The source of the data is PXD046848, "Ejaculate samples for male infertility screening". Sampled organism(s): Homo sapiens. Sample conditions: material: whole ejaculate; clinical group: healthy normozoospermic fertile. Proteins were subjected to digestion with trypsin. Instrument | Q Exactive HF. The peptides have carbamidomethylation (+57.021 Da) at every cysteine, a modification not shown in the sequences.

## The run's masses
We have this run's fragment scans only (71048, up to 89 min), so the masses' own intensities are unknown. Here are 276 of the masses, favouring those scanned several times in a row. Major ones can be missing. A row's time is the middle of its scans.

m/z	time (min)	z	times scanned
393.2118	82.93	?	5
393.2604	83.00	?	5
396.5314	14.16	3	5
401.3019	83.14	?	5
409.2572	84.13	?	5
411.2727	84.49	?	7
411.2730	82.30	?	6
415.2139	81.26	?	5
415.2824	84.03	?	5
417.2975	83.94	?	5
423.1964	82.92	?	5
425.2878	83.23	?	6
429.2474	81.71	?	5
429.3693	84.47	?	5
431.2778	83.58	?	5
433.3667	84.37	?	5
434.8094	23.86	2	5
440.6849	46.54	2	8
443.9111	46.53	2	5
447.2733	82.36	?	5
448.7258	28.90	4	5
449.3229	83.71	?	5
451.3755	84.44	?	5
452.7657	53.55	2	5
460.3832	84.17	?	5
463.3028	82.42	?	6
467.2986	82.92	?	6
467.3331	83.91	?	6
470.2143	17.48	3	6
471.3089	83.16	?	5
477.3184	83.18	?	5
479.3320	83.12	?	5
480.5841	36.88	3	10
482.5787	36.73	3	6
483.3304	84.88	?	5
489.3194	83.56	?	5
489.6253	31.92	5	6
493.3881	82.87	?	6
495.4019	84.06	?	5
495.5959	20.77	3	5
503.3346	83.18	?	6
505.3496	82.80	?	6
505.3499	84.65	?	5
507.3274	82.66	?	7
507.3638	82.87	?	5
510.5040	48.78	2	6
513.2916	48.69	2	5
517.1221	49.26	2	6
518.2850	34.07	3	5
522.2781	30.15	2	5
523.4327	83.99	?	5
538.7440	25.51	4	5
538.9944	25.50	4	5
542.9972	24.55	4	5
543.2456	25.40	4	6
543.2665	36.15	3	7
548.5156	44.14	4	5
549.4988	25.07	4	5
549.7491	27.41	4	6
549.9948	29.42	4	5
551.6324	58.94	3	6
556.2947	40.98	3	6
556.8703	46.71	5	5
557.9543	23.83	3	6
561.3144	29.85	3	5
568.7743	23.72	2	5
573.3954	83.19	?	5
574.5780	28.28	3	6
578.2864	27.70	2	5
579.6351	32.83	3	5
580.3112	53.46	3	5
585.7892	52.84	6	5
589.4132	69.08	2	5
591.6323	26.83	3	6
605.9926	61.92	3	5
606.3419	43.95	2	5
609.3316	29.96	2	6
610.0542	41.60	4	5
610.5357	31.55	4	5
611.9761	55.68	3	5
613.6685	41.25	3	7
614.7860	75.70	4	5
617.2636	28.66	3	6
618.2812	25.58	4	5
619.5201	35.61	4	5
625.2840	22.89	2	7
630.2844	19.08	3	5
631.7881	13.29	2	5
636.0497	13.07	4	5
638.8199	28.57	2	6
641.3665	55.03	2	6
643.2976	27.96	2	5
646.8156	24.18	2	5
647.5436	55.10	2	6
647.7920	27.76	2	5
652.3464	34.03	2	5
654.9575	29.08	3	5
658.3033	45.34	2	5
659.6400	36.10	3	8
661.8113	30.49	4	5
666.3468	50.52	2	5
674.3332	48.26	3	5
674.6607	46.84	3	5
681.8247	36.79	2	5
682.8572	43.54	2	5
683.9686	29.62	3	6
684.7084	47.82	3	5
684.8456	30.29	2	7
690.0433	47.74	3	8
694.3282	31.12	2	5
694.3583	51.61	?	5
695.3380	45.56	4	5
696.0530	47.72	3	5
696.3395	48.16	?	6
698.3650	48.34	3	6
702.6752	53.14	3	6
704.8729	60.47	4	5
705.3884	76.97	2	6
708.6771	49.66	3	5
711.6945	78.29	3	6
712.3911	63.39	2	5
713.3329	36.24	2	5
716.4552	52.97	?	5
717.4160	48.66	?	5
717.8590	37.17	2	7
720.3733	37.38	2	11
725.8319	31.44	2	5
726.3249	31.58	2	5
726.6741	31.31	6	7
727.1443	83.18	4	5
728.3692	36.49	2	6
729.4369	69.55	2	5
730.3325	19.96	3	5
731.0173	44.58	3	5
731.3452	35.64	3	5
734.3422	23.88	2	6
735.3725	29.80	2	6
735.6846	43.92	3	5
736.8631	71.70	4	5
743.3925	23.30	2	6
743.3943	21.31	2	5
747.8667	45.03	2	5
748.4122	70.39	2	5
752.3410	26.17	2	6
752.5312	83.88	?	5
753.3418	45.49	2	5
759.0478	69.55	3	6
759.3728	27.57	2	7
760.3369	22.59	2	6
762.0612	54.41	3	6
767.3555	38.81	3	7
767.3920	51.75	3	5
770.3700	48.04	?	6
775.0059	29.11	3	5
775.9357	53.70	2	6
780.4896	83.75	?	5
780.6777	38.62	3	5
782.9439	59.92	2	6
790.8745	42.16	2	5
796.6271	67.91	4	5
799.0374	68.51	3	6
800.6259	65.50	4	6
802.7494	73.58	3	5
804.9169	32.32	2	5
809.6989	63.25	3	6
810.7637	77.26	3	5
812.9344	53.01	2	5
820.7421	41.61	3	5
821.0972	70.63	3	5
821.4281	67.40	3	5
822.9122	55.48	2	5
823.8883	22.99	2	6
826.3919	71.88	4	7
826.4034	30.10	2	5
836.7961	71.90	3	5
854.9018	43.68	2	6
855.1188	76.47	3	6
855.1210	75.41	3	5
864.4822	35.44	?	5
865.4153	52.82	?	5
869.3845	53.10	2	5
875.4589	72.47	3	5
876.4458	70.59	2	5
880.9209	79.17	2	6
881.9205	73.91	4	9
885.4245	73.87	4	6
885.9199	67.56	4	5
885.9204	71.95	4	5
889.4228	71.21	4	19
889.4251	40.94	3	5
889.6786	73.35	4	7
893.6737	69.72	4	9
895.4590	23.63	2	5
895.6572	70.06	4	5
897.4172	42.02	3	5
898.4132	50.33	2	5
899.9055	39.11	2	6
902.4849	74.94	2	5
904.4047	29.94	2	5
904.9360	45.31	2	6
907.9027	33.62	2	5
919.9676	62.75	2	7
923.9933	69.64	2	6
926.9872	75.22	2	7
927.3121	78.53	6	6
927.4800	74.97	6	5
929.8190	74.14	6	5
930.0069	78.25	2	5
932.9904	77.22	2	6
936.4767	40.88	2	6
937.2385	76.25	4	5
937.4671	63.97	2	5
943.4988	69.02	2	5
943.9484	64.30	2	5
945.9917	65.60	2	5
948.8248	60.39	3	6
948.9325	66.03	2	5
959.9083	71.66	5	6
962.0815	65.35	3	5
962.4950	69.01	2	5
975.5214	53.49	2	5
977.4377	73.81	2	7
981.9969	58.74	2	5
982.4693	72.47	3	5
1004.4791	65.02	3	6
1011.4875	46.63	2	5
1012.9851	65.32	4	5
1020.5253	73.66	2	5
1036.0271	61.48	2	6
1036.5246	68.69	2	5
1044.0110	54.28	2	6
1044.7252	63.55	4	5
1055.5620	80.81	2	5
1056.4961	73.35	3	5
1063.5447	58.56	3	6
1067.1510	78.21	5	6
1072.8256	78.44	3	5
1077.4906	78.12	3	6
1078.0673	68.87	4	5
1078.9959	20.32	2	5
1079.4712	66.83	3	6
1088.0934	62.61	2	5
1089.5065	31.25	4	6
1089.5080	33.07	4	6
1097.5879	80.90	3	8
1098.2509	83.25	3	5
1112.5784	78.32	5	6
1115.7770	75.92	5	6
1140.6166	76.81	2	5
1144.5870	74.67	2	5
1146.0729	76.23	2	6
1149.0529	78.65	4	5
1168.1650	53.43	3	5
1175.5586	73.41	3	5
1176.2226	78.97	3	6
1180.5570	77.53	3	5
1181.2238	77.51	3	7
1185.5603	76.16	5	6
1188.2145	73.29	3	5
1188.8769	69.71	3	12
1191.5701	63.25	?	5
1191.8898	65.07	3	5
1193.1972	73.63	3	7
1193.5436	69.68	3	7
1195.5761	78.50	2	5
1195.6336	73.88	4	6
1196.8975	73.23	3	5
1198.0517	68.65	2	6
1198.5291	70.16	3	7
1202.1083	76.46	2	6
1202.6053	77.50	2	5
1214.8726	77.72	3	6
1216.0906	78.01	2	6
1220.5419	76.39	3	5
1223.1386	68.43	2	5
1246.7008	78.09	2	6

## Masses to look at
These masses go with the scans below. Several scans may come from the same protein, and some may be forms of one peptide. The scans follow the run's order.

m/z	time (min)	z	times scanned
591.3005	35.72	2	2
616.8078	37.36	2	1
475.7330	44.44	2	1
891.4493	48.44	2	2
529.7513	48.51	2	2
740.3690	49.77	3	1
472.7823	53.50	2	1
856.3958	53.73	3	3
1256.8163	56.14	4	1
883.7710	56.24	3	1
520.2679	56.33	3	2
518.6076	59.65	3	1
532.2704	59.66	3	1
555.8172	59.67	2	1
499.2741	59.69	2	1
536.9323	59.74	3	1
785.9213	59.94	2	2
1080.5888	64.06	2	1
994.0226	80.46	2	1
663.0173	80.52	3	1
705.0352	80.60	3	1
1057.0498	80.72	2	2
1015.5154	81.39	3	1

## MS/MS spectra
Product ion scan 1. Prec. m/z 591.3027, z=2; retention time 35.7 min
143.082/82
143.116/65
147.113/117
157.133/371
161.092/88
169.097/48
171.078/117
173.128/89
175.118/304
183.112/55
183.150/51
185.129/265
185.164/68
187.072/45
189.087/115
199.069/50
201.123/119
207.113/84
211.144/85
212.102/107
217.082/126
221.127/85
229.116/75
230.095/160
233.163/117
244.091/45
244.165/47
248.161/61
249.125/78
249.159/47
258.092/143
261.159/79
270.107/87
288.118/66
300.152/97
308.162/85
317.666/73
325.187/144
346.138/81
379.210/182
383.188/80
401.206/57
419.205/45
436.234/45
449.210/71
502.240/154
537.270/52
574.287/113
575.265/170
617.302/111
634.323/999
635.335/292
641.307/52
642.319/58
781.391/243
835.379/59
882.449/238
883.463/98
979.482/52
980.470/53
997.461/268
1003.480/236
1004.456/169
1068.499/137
Fragment assignments: 175.118 [y1 +R], 436.234 [y3 +NF], 537.270 [y4 +T], 634.323 [y5 +P], 317.666 [y5++], 781.391 [y6 +F], 882.449 [y7 +T], 997.461 [y8 +D], 1068.499 [y9 +A], 185.129 [b2 +LA], 300.152 [b3 +D], 401.206 [b4 +T], 419.205 [y3-NH3], 617.302 [y5-NH3], 383.188 [b4-H2O], 157.133 [a2], 270.107 [internal-ADT-H2O], 288.118 [internal-ADT]
Possible sequences:
#1 LADTFPTNFR (99%)

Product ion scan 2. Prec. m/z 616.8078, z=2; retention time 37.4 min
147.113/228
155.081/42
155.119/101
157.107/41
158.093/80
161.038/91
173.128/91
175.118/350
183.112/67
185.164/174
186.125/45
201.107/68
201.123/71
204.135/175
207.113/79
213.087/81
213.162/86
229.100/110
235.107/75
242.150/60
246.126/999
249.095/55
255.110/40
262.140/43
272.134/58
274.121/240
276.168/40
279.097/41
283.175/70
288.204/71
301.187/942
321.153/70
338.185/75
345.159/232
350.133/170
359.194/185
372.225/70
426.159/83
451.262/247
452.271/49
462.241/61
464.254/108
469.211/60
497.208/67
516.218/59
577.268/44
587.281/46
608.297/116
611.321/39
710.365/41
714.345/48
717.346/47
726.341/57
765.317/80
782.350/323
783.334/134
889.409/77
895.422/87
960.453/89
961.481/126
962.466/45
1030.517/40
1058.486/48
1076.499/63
Fragment assignments: 175.118 [y1 +R], 338.185 [y2 +Y], 451.262 [y3 +L], 961.481 [y7], 1076.499 [y8 +D], 272.134 [b2 +RD], 782.350 [b6], 895.422 [b7 +L], 1058.486 [b8 +Y], 157.107 [y1-H2O], 158.093 [y1-NH3], 321.153 [y2-NH3], 255.110 [b2-NH3], 765.317 [b6-NH3], 608.297 [precursor-NH3++]
Possible sequences:
#1 RDFTFDLYR (99%)
Probably co-isolated: CLAYDFYPGK, 2+, precursor 617.28. Ions: 147.113 [y1], 204.135 [y2], 274.121 [b2], 301.187 [y3], 345.159 [b3], 726.341 [y6], 889.409 [y7]

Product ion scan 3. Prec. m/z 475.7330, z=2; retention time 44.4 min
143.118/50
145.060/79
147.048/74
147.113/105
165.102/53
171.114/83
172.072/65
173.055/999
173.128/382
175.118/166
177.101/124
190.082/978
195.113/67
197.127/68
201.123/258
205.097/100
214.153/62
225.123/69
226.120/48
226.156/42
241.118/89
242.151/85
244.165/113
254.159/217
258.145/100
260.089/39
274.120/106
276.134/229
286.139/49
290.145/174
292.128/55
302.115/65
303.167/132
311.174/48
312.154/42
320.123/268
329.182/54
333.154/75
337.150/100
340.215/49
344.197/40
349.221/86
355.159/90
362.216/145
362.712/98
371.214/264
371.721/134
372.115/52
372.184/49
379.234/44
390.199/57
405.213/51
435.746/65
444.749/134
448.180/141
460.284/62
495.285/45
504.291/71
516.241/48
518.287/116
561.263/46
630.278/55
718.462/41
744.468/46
Fragment assignments: 190.082 [y2 +GN], 303.167 [y3 +L], 390.199 [y4 +S], 173.055 [b2 +DG], 320.123 [b3 +F], 448.180 [b4 +Q], 561.263 [b5 +L], 172.072 [y2-H2O], 286.139 [y3-NH3], 372.184 [y4-H2O], 302.115 [b3-H2O], 630.278 [b6-H2O], 145.060 [a2], 292.128 [a3], 258.145 [internal-SLG], 329.182 [internal-QLS], 333.154 [internal-GFQ]
Possible sequences:
#1 DGFQLSLGN (99%)

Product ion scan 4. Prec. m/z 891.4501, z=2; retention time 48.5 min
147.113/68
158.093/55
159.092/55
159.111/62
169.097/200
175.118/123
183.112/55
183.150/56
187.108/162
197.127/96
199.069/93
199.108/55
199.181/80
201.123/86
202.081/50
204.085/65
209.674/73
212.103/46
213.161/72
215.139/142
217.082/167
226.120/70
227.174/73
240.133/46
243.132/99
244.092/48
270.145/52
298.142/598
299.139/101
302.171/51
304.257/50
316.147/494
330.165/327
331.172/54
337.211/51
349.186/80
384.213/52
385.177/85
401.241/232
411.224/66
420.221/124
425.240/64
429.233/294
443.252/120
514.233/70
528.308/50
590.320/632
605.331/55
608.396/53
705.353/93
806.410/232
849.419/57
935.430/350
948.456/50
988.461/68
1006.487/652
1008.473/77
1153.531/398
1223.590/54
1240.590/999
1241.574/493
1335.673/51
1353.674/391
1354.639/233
Fragment assignments: 175.118 [y1 +R], 349.186 [y3 +SS], 420.221 [y4 +A], 590.320 [y6 +GL], 705.353 [y7 +D], 806.410 [y8 +T], 935.430 [y9 +E], 1006.487 [y10 +A], 1153.531 [y11 +F], 1240.590 [y12 +S], 1353.674 [y13 +I], 187.108 [b2 +VS], 316.147 [b3 +E], 429.233 [b4 +I], 158.093 [y1-NH3], 331.172 [y3-H2O], 988.461 [y10-H2O], 1335.673 [y13-H2O], 169.097 [b2-H2O], 298.142 [b3-H2O], 411.224 [b4-H2O], 159.111 [a2], 401.241 [a4], 183.112 [internal-IS-H2O], 199.181 [internal-II-CO], 201.123 [internal-IS], 215.139 [internal-EI-CO], 217.082 [internal-SE], 227.174 [internal-II], 243.132 [internal-EI], 330.165 [internal-SEI], 443.252 [internal-SEII]
Possible sequences:
#1 VSEIISFAETDGLASSR (99%)

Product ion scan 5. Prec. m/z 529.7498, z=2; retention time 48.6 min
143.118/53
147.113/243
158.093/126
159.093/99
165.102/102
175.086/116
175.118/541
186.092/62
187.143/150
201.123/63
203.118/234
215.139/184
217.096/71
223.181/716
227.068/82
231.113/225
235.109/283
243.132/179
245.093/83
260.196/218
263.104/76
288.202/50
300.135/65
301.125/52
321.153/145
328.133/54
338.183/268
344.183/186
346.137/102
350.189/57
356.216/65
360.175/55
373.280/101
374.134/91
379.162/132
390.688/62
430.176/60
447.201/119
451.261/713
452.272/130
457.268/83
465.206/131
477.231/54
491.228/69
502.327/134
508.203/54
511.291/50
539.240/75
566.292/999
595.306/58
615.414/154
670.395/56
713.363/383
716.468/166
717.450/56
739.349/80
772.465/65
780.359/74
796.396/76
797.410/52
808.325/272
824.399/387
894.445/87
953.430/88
Relative to scan 2, the neutral mass is about 174.12 Da lighter. Shared peaks include that scan's y1, y2 and y3.
Fragment assignments: 175.118 [y1 +R], 338.183 [y2 +Y], 451.261 [y3 +L], 566.292 [y4 +D], 713.363 [y5 +F], 796.396 [y6 +T[-18.0106]], 263.104 [b2 +DF], 346.137 [b3 +T[-18.0106]], 158.093 [y1-NH3], 321.153 [y2-NH3], 245.093 [b2-H2O], 328.133 [b3-H2O], 235.109 [a2]
Possible sequences:
#1 DFT[-18.0106]FDLYR (75%)
#2 D[-18.0106]FTFDLYR (15%)

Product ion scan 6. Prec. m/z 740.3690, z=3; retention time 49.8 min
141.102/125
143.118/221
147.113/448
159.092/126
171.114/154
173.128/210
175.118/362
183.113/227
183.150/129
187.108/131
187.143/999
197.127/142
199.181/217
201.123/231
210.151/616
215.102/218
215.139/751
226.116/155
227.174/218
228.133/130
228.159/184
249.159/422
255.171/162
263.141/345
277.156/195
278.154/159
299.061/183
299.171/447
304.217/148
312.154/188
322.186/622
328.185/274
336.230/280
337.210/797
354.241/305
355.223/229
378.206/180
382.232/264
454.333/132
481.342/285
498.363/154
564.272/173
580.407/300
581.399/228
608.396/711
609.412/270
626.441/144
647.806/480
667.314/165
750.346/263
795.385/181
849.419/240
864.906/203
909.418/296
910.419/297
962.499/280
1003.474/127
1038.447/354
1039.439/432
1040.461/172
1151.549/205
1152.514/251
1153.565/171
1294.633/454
Fragment assignments: 147.113 [y1 +K], 278.154 [y2 +M], 564.272 [y6], 1294.633 [y12], 647.806 [y12++], 864.906 [y16++], 215.139 [b2 +TL], 378.206 [b3 +Y], 197.127 [b2-H2O], 187.143 [a2]
Possible sequences:
#1 TLYLADTFPTNFRDSAGAMK (90%)

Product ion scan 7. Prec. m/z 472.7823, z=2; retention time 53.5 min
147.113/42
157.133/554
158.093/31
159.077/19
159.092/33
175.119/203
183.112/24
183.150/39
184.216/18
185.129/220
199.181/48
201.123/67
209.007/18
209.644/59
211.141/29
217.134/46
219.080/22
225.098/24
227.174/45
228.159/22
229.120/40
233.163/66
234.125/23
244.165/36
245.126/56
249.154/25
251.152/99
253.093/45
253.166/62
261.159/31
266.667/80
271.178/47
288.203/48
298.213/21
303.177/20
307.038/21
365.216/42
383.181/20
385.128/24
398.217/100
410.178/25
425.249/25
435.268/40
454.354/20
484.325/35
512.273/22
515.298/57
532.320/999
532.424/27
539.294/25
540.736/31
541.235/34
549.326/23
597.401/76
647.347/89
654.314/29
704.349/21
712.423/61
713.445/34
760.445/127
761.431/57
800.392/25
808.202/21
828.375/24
Fragment assignments: 175.119 [y1 +R], 288.203 [y2 +L], 435.268 [y3 +F], 532.320 [y4 +P], 266.667 [y4++], 647.347 [y5 +D], 760.445 [y6 +L], 185.129 [b2 +AL], 298.213 [b3 +L], 158.093 [y1-NH3], 271.178 [y2-NH3], 515.298 [y4-NH3], 157.133 [a2], 199.181 [internal-LL-CO], 201.123 [internal-LD-CO], 217.134 [internal-PF-CO], 227.174 [internal-LL], 229.120 [internal-LD], 233.163 [internal-FL-CO], 245.126 [internal-PF], 261.159 [internal-FL]
Possible sequences:
#1 ALLDPFLR (99%)

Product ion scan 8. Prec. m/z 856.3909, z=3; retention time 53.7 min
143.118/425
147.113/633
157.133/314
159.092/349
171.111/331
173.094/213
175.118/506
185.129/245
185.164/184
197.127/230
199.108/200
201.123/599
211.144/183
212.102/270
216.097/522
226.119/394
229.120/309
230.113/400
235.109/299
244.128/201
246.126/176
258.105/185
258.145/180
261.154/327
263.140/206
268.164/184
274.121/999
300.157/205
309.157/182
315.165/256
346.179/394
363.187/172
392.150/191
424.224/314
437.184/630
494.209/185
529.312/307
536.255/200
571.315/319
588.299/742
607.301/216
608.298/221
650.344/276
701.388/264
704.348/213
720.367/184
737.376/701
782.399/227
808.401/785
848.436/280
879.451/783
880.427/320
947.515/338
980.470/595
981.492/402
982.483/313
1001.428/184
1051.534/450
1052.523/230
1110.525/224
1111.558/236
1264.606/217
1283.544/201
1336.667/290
Fragment assignments: no ion series assigned
Possible sequences: unassigned

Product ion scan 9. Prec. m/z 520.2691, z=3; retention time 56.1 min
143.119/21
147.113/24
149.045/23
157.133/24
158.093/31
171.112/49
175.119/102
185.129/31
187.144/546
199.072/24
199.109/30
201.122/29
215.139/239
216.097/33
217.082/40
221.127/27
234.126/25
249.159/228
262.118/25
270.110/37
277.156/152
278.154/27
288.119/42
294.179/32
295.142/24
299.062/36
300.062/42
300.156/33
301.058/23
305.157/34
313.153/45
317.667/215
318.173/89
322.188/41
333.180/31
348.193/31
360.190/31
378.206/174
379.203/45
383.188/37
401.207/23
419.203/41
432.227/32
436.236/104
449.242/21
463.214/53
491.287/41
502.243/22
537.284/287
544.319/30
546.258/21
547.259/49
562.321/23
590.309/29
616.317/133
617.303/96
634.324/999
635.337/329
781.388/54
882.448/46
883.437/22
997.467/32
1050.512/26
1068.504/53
Compared with scan 1, the neutral mass is about 377.19 Da heavier. The peaks in common include scan 1's y1, y3, y5, y5++, y6, y7, y8 and y9. Shifted by that mass: scan 1's b2 to 562.321 (b5 here).
Fragment assignments: 175.119 [y1 +R], 322.188 [y2 +F], 436.236 [y3 +N], 537.284 [y4 +T], 634.324 [y5 +P], 317.667 [y5++], 781.388 [y6 +F], 882.448 [y7 +T], 997.467 [y8 +D], 1068.504 [y9 +A], 215.139 [b2 +TL], 378.206 [b3 +Y], 491.287 [b4 +L], 562.321 [b5 +A], 158.093 [y1-NH3], 305.157 [y2-NH3], 419.203 [y3-NH3], 616.317 [y5-H2O], 617.303 [y5-NH3], 1050.512 [y9-H2O], 360.190 [b3-H2O], 544.319 [b5-H2O], 187.144 [a2], 157.133 [internal-LA-CO], 171.112 [internal-PT-CO], 185.129 [internal-LA], 199.072 [internal-DT-H2O], 199.109 [internal-PT], 216.097 [internal-TN], 217.082 [internal-DT], 234.126 [internal-NF-CO], 249.159 [internal-LY-CO], 262.118 [internal-NF], 270.110 [internal-ADT-H2O], 277.156 [internal-LY], 288.119 [internal-ADT], 295.142 [internal-PTN-H2O], 300.156 [internal-LAD], 313.153 [internal-PTN], 348.193 [internal-YLA]
Possible sequences:
#1 TLYLADTFPTNFR (99%)

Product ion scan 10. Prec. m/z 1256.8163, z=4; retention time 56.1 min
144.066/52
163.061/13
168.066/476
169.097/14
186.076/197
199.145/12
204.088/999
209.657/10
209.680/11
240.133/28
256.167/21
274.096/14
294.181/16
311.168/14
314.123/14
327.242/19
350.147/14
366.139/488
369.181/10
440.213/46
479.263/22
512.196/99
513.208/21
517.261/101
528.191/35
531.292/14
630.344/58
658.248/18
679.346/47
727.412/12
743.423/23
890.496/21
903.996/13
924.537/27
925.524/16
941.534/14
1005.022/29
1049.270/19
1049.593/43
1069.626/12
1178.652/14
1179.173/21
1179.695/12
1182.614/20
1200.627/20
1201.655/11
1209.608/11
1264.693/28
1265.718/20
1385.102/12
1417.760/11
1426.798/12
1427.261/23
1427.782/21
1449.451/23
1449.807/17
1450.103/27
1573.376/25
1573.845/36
Fragment assignments: no ion series assigned
Possible sequences: no peptide assigned

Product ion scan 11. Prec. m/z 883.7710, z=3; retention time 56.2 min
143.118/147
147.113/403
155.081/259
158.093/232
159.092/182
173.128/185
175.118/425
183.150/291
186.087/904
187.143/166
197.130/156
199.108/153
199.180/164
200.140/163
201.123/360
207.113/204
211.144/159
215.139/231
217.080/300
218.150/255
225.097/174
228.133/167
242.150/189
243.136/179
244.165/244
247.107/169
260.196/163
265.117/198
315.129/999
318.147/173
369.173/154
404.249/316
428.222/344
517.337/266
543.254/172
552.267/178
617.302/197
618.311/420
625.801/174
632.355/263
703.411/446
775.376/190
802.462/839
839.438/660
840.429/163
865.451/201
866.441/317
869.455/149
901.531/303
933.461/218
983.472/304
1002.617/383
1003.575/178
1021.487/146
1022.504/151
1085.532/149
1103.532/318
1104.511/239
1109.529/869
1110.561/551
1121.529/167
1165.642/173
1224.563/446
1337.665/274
Fragment assignments: 147.113 [y1 +K], 218.150 [y2 +A], 404.249 [y4 +SV], 517.337 [y5 +I], 632.355 [y6 +D], 703.411 [y7 +A], 802.462 [y8 +V], 901.531 [y9 +V], 1165.642 [y11 +YT], 215.139 [b2 +TI], 775.376 [b6], 933.461 [b8 +GT], 1121.529 [b10 +ST], 200.140 [y2-H2O], 201.123 [y2-NH3], 197.130 [b2-H2O], 869.455 [b8-CH4SO], 1103.532 [b10-H2O], 552.267 [b10-H2O++], 625.801 [b11-H2O++], 187.143 [a2]
Possible sequences:
#1 TILHYM[+15.9949]GTSTFSEYTVVADISVAK (99%)

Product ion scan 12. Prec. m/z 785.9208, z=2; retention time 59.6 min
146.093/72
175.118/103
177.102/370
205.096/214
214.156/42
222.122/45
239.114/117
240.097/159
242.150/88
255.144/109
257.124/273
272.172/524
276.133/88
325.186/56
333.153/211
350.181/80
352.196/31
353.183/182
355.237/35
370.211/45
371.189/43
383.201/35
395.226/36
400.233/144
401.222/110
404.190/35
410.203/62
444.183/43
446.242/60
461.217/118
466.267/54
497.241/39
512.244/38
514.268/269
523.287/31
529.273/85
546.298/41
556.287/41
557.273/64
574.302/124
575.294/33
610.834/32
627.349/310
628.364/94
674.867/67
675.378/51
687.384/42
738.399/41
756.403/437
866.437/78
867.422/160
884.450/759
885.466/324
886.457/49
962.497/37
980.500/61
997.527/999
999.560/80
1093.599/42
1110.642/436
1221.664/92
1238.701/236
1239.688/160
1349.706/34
Fragment assignments: 175.118 [y1 +R], 272.172 [y2 +P], 400.233 [y3 +Q], 514.268 [y4 +N], 627.349 [y5 +L], 756.403 [y6 +E], 884.450 [y7 +Q], 997.527 [y8 +L], 1110.642 [y9 +L], 1238.701 [y10 +Q], 205.096 [b2 +GF], 333.153 [b3 +Q], 461.217 [b4 +Q], 574.302 [b5 +L], 687.384 [b6 +L], 255.144 [y2-NH3], 383.201 [y3-NH3], 497.241 [y4-NH3], 738.399 [y6-H2O], 866.437 [y7-H2O], 867.422 [y7-NH3], 980.500 [y8-NH3], 1093.599 [y9-NH3], 1221.664 [y10-NH3], 610.834 [y10-H2O++], 1349.706 [y11-NH3], 674.867 [y11-H2O++], 444.183 [b4-NH3], 556.287 [b5-H2O], 557.273 [b5-NH3], 177.102 [a2], 214.156 [internal-QL-CO], 242.150 [internal-QL], 257.124 [internal-QQ], 276.133 [internal-FQ], 355.237 [internal-QLL], 370.211 [internal-QQL]
Possible sequences:
#1 GFQQLLQELNQPR (99%)

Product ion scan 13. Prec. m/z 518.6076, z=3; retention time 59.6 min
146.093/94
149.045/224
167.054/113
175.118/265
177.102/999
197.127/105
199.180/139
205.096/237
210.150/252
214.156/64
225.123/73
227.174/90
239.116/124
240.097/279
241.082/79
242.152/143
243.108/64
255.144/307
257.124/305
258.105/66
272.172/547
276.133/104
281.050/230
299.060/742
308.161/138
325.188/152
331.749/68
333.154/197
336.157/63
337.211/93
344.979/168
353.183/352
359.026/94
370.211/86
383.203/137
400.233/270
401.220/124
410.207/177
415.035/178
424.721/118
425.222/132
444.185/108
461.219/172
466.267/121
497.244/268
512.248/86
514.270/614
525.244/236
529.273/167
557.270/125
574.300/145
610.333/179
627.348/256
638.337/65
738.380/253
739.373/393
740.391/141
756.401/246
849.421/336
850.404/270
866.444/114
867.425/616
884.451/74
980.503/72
Against scan 12, the neutral mass is about 17.03 Da lighter. The peaks in common include scan 12's b4, b5, y1, y2, y3, y4, y5 and y6. Moved by the same mass: scan 12's y7 to 867.425, y8 to 980.503.
Fragment assignments: 175.118 [y1 +R], 272.172 [y2 +P], 400.233 [y3 +Q], 514.270 [y4 +N], 627.348 [y5 +L], 756.401 [y6 +E], 867.425 [y7 +Q[-17.0265]], 980.503 [y8 +L], 205.096 [b2 +GF], 333.154 [b3 +Q], 461.219 [b4 +Q], 574.300 [b5 +L], 255.144 [y2-NH3], 383.203 [y3-NH3], 497.244 [y4-NH3], 610.333 [y5-NH3], 738.380 [y6-H2O], 739.373 [y6-NH3], 849.421 [y7-H2O], 850.404 [y7-NH3], 425.222 [y7-H2O++], 740.391 [y12-NH3++], 444.185 [b4-NH3], 557.270 [b5-NH3], 177.102 [a2], 197.127 [internal-LQ[-17.0265]-CO], 199.180 [internal-LL-CO], 225.123 [internal-LQ[-17.0265]], 227.174 [internal-LL], 241.082 [internal-Q[-17.0265]E], 243.108 [internal-NQ], 257.124 [internal-QQ], 276.133 [internal-FQ], 466.267 [internal-QLLQ[-17.0265]]
Possible sequences:
#1 GFQQLLQ[-17.0265]ELNQPR (70%)
#2 another sequence or form (30%)

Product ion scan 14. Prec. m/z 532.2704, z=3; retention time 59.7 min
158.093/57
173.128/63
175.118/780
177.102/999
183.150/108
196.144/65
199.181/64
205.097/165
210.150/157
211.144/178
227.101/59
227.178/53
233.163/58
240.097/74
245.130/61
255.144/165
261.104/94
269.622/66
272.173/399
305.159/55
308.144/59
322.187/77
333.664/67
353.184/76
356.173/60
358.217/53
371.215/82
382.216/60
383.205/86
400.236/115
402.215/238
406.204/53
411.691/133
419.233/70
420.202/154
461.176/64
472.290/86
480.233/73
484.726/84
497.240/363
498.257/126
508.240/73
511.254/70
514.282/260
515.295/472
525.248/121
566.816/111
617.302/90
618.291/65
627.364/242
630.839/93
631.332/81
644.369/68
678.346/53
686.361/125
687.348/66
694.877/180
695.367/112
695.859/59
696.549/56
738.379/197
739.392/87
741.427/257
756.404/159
Relative to scan 12, this peptide measures about 23.96 Da heavier. The peaks in common include that scan's b2, y1, y2, y3 and y5.
Fragment assignments: 175.118 [y1 +R], 272.173 [y2 +P], 400.236 [y3 +Q], 514.282 [y4 +N], 627.364 [y5 +L], 511.254 [y8++ +LQE[+23.9581]], 695.859 [y11++ +QQL], 205.097 [b2 +GF], 158.093 [y1-NH3], 255.144 [y2-NH3], 383.205 [y3-NH3], 497.240 [y4-NH3], 687.348 [y11-NH3++], 177.102 [a2], 305.159 [a3], 199.181 [internal-LL-CO], 227.178 [internal-LL], 508.240 [internal-LLQE[+23.9581]]
Possible sequences:
#1 GFQQLLQELNQPR and an aluminium ion in place of three protons (+23.958 Da), position not fixed by the fragments (90%)

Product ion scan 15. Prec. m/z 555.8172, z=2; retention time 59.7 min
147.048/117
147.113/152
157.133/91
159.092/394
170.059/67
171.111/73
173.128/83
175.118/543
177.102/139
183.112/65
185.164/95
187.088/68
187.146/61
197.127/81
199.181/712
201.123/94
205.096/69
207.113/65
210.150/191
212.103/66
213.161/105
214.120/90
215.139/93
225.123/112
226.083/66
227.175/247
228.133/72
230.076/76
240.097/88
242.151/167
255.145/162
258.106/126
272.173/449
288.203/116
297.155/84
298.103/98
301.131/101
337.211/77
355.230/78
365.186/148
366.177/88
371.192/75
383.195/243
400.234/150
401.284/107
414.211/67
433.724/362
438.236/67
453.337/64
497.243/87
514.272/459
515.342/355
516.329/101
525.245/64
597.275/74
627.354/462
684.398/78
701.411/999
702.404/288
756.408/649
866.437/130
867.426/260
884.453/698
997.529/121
Compared with scan 12, this peptide measures about 460.21 Da lighter. The peaks in common include scan 12's y1, y2, y3, y4, y5, y6, y7 and y8. Moved by the same mass: that scan's b6 to 227.175 (b2 here).
Fragment assignments: 175.118 [y1 +R], 272.173 [y2 +P], 400.234 [y3 +Q], 514.272 [y4 +N], 627.354 [y5 +L], 756.408 [y6 +E], 884.453 [y7 +Q], 997.529 [y8 +L], 227.175 [b2 +LL], 355.230 [b3 +Q], 255.145 [y2-NH3], 497.243 [y4-NH3], 866.437 [y7-H2O], 867.426 [y7-NH3], 433.724 [y7-H2O++], 199.181 [a2], 228.133 [internal-LN], 240.097 [internal-QE-H2O], 242.151 [internal-LQ], 258.106 [internal-QE], 371.192 [internal-LQE]
Possible sequences:
#1 LLQELNQPR (99%)

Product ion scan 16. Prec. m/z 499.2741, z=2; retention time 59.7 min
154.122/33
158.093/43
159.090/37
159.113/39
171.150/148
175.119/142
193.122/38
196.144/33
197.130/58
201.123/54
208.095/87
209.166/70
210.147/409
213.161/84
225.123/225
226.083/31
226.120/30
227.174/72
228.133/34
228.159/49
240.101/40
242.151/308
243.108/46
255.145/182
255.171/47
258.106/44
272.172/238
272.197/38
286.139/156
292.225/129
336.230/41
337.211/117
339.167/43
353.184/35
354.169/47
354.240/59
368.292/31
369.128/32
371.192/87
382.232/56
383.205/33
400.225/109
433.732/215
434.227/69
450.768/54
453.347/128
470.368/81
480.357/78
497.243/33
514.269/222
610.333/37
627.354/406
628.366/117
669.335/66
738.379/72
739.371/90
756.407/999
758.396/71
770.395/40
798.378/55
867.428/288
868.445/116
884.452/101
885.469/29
Relative to scan 15, the neutral mass is about 113.09 Da lighter. Shared peaks include scan 15's y1, y2, y3, y4, y5, y6 and y7. Moved by the same mass: that scan's b3 to 242.151 (b2 here).
Fragment assignments: 175.119 [y1 +R], 272.172 [y2 +P], 400.225 [y3 +Q], 514.269 [y4 +N], 627.354 [y5 +L], 756.407 [y6 +E], 884.452 [y7 +Q], 242.151 [b2 +LQ], 371.192 [b3 +E], 158.093 [y1-NH3], 255.145 [y2-NH3], 383.205 [y3-NH3], 497.243 [y4-NH3], 610.333 [y5-NH3], 738.379 [y6-H2O], 739.371 [y6-NH3], 867.428 [y7-NH3], 433.732 [y7-H2O++], 434.227 [y7-NH3++], 225.123 [b2-NH3], 353.184 [b3-H2O], 354.169 [b3-NH3], 226.120 [internal-QP], 228.133 [internal-LN], 243.108 [internal-NQ], 258.106 [internal-QE]
Possible sequences:
#1 LQELNQPR (99%)

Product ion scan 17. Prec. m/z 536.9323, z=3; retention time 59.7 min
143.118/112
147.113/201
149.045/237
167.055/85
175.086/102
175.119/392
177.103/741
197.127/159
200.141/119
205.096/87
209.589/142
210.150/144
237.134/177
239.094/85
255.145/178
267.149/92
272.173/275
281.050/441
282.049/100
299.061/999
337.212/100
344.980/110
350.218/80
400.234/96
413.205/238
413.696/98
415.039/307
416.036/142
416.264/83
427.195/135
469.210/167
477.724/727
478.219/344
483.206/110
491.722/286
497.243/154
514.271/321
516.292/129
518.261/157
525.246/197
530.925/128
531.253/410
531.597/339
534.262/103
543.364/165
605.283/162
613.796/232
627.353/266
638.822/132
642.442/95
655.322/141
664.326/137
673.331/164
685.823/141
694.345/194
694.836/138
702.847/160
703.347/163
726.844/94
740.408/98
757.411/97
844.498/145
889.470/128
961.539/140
Relative to scan 12, this peptide measures about 37.95 Da heavier. Shared peaks include that scan's b2, y1, y2, y3, y4 and y5.
Fragment assignments: 175.119 [y1 +R], 272.173 [y2 +P], 400.234 [y3 +Q], 514.271 [y4 +N], 627.353 [y5 +L], 638.822 [y10++], 702.847 [y11++ +Q], 205.096 [b2 +GF], 255.145 [y2-NH3], 497.243 [y4-NH3], 694.345 [y11-NH3++], 177.103 [a2], 530.925 [precursor-H2O+++], 531.253 [precursor-NH3+++], 703.347 [y11++ isotope]
Possible sequences:
#1 GFQQLLQELNQPR and a calcium ion in place of two protons (+37.947 Da), position not fixed by the fragments (90%)

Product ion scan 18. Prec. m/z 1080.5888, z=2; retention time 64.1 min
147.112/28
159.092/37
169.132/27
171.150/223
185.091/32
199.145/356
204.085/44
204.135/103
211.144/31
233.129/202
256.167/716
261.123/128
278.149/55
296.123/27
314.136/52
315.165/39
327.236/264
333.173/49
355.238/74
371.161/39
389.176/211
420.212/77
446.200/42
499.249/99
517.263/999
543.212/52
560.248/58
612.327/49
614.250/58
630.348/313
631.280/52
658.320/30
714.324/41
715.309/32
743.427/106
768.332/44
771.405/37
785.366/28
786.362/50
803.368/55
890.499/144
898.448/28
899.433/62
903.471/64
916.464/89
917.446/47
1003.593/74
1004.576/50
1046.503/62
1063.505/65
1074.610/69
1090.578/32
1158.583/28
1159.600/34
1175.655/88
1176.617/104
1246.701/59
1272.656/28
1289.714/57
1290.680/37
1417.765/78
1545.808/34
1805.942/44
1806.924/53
Fragment assignments: 147.112 [y1 +K], 204.135 [y2 +G], 333.173 [y3 +E], 420.212 [y4 +S], 517.263 [y5 +P], 630.348 [y6 +L], 743.427 [y7 +I], 890.499 [y8 +F], 1003.593 [y9 +L], 1074.610 [y10 +A], 1175.655 [y11 +T], 1246.701 [y12 +A], 1545.808 [y15 +QGN], 1805.942 [y17 +PY], 903.471 [y17++], 199.145 [b2 +VV], 256.167 [b3 +G], 355.238 [b4 +V], 1417.765 [b14], 315.165 [y3-H2O], 499.249 [y5-H2O], 612.327 [y6-H2O], 171.150 [a2], 185.091 [internal-PS], 211.144 [internal-LP], 233.129 [internal-PY-CO], 261.123 [internal-PY], 296.123 [internal-PSE-H2O], 314.136 [internal-PSE], 446.200 [internal-PYQG], 560.248 [internal-PYQGN], 631.280 [internal-PYQGNA]
Possible sequences:
#1 VVGVPYQGNATALFILPSEGK (99%)

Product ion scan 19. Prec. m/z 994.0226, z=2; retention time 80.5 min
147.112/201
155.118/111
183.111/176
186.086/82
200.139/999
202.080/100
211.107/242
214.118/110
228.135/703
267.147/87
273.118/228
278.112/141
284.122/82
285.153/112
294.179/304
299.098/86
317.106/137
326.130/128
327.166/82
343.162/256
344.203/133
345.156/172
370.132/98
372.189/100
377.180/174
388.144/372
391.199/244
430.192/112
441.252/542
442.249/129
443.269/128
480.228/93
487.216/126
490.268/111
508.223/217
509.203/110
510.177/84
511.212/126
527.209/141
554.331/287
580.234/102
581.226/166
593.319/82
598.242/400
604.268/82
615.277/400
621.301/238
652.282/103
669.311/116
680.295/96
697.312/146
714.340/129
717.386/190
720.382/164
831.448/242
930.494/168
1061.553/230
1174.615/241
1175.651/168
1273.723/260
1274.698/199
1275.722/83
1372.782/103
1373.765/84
Fragment assignments: 147.112 [y1 +K], 294.179 [y2 +F], 441.252 [y3 +F], 554.331 [y4 +I], 717.386 [y5 +Y], 831.448 [y6 +N], 930.494 [y7 +V], 1061.553 [y8 +M], 1174.615 [y9 +I], 1273.723 [y10 +V], 1372.782 [y11 +V], 228.135 [b2 +NL], 343.162 [b3 +D], 430.192 [b4 +S], 615.277 [b6 +NA], 714.340 [b7 +V], 211.107 [b2-NH3], 326.130 [b3-NH3], 527.209 [b5-NH3], 598.242 [b6-NH3], 697.312 [b7-NH3], 200.139 [a2], 186.086 [internal-NA], 202.080 [internal-SN], 214.118 [internal-VN], 273.118 [internal-SNA], 278.112 [internal-NY], 285.153 [internal-NAV], 344.203 [internal-VIM], 345.156 [internal-MVN], 372.189 [internal-SNAV], 377.180 [internal-VNY], 388.144 [internal-DSNA], 391.199 [internal-NYI], 443.269 [internal-VVIM], 490.268 [internal-VNYI], 508.223 [internal-MVNY]
Possible sequences:
#1 NLDSNAVVIMVNYIFFK (99%)

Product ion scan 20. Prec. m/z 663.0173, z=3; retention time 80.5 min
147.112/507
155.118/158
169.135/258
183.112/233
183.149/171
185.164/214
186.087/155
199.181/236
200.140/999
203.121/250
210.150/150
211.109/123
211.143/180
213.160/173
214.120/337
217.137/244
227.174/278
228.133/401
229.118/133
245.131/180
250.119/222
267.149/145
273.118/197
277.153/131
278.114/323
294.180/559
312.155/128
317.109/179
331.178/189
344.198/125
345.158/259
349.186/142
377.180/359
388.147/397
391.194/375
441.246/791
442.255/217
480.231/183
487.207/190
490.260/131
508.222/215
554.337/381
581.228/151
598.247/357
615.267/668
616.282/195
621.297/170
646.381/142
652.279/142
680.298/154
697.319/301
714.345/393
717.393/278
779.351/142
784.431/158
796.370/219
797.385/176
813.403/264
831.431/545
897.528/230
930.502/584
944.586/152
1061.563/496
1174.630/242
Same neutral mass as scan 19, in a different charge state and at about the same time. The peaks in common include scan 19's y2, y3, y4, y5, y6, y7, y8 and y9.
Fragment assignments: 147.112 [y1 +K], 294.180 [y2 +F], 441.246 [y3 +F], 554.337 [y4 +I], 717.393 [y5 +Y], 831.431 [y6 +N], 930.502 [y7 +V], 1061.563 [y8 +M], 1174.630 [y9 +I], 228.133 [b2 +NL], 615.267 [b6], 714.345 [b7 +V], 813.403 [b8 +V], 277.153 [y2-NH3], 211.109 [b2-NH3], 598.247 [b6-NH3], 697.319 [b7-NH3], 796.370 [b8-NH3], 200.140 [a2], 185.164 [internal-VI-CO], 186.087 [internal-NA], 213.160 [internal-VI], 214.120 [internal-VN], 217.137 [internal-IM-CO], 229.118 [internal-LD], 245.131 [internal-IM], 250.119 [internal-NY-CO], 273.118 [internal-SNA], 278.114 [internal-NY], 317.109 [internal-DSN], 344.198 [internal-VIM], 345.158 [internal-MVN], 377.180 [internal-VNY], 388.147 [internal-DSNA], 391.194 [internal-NYI], 490.260 [internal-VNYI], 508.222 [internal-MVNY]
Possible sequences:
#1 NLDSNAVVIMVNYIFFK (99%)

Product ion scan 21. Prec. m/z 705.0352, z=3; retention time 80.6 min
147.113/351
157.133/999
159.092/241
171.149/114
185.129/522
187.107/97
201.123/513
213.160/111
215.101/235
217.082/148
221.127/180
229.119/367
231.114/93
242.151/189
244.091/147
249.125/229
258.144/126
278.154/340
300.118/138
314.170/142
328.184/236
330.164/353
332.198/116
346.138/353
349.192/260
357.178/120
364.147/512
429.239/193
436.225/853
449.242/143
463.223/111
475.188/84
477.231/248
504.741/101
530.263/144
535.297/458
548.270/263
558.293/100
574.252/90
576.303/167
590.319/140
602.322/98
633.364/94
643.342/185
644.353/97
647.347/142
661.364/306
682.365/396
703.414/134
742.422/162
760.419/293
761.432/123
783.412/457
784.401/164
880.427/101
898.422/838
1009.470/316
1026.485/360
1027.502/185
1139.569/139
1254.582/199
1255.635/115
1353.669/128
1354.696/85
Fragment assignments: 147.113 [y1 +K], 278.154 [y2 +M], 349.192 [y3 +A], 436.225 [y4 +S], 535.297 [y5 +V], 682.365 [y6 +F], 783.412 [y7 +T], 898.422 [y8 +D], 1026.485 [y9 +Q], 1139.569 [y10 +L], 1254.582 [y11 +D], 1353.669 [y12 +V], 185.129 [b2 +AL], 332.198 [b3 +F], 548.270 [b5 +TD], 661.364 [b6 +L], 760.419 [b7 +V], 880.427 [y8-H2O], 1009.470 [y9-NH3], 504.741 [y9-H2O++], 530.263 [b5-H2O], 643.342 [b6-H2O], 742.422 [b7-H2O], 157.133 [a2], 633.364 [a6], 187.107 [internal-VS], 201.123 [internal-DL-CO], 213.160 [internal-LV], 215.101 [internal-VD], 217.082 [internal-TD], 221.127 [internal-FT-CO], 229.119 [internal-DL], 231.114 [internal-FT-H2O], 242.151 [internal-LQ], 244.091 [internal-QD], 249.125 [internal-FT], 258.144 [internal-VSA], 314.170 [internal-VVD], 328.184 [internal-DLV], 330.164 [internal-TDL], 357.178 [internal-DLQ], 463.223 [internal-DTFV], 477.231 [internal-LFTD]
Possible sequences:
#1 ALFTDLVVDLQDTFVSAMK (99%)

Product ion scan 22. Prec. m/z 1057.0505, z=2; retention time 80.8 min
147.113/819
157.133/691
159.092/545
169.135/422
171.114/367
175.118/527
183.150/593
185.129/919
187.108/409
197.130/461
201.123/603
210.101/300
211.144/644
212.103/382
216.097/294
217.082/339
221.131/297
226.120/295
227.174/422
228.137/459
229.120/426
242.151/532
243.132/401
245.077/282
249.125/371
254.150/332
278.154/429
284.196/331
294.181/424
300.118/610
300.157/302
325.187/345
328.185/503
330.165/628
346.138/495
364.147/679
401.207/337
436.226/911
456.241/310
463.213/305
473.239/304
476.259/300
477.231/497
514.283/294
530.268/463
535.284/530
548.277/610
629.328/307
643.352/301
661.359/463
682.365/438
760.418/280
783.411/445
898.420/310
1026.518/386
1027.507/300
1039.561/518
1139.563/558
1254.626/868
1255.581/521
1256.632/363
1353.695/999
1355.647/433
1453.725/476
Same neutral mass as scan 21, at another charge and at about the same time. Recurring here: that scan's y2, y4, y5, y6, y7, y8, y10 and y12.
Fragment assignments: 147.113 [y1 +K], 278.154 [y2 +M], 436.226 [y4 +SA], 535.284 [y5 +V], 682.365 [y6 +F], 783.411 [y7 +T], 898.420 [y8 +D], 1139.563 [y10 +LQ], 1254.626 [y11 +D], 1353.695 [y12 +V], 185.129 [b2 +AL], 548.277 [b5 +FTD], 661.359 [b6 +L], 760.418 [b7 +V], 530.268 [b5-H2O], 643.352 [b6-H2O], 157.133 [a2], 330.165 [internal-TDL]
Possible sequences:
#1 ALFTDLVVDLQDTFVSAMK (99%)

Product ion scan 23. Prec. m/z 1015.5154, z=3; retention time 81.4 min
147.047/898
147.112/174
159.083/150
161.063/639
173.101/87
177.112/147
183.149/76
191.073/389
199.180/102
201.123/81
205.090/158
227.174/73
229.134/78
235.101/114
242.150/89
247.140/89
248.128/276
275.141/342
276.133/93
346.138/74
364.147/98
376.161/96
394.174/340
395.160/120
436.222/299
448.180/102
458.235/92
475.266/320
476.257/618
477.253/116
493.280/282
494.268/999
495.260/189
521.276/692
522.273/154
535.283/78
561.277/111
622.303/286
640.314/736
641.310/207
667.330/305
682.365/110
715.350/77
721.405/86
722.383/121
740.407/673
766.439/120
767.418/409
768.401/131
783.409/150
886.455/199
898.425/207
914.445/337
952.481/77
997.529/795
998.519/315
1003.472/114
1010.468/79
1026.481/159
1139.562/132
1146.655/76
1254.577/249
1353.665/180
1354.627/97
Relative to scan 22, the neutral mass is about 931.44 Da heavier. The peaks in common include that scan's y1, y4, y5, y6, y7, y8, y10 and y12.
Fragment assignments: 147.112 [y1 +K], 436.222 [y4 +SAM], 535.283 [y5 +V], 682.365 [y6 +F], 783.409 [y7 +T], 898.425 [y8 +D], 1026.481 [y9 +Q], 1139.562 [y10 +L], 1254.577 [y11 +D], 1353.665 [y12 +V], 448.180 [b4], 561.277 [b5 +L], 1003.472 [b10], 914.445 [b9-H2O]
Possible sequences:
#1 DGFQLSLGNALFTDLVVDLQDTFVSAMK (90%)

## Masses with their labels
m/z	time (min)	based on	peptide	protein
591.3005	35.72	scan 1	LADTFPTNFR	SERPINA5
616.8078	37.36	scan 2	RDFTFDLYR	SERPINA5
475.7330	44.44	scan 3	DGFQLSLGN	SERPINA5
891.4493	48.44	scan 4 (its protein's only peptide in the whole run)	VSEIISFAETDGLASSR	INHBB (rests on one peptide)
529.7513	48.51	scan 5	DFT[-18.0106]FDLYR (site uncertain)	SERPINA5
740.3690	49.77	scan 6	TLYLADTFPTNFRDSAGAMK	SERPINA5
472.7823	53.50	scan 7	ALLDPFLR	CCDC188
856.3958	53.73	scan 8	unknown	-
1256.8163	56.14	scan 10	unknown	-
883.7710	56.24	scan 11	TILHYM[+15.9949]GTSTFSEYTVVADISVAK	ADH5
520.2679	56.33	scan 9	TLYLADTFPTNFR	SERPINA5
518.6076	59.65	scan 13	GFQQLLQ[-17.0265]ELNQPR (uncertain)	SERPINA5, if the peptide is right
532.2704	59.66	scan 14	GFQQLLQELNQPR with an aluminium ion in place of three protons (+23.958 Da); the site is not settled	SERPINA5
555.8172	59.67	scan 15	LLQELNQPR	SERPINA5
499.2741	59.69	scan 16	LQELNQPR	SERPINA5
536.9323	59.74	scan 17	GFQQLLQELNQPR + a calcium ion in place of two protons (+37.947 Da) (site open)	SERPINA5
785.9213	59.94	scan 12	GFQQLLQELNQPR	SERPINA5
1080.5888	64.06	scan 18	VVGVPYQGNATALFILPSEGK	SERPINA5
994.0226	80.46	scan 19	NLDSNAVVIMVNYIFFK	SERPINA5
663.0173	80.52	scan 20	NLDSNAVVIMVNYIFFK	SERPINA5
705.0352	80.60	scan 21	ALFTDLVVDLQDTFVSAMK	SERPINA5
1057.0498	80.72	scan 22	ALFTDLVVDLQDTFVSAMK	SERPINA5
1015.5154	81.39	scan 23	DGFQLSLGNALFTDLVVDLQDTFVSAMK	SERPINA5

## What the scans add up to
- Scans 1, 2, 3, 5, 6, 9, 12, 14, 15, 16, 17, 18, 19, 20, 21, 22 and 23: 13 peptides of Plasma serine protease inhibitor (SERPINA5, P05154). These scans cover residues 46-54, 110-170, 190-206 and 254-274 of its 406 residues. Scan 13 may belong here too.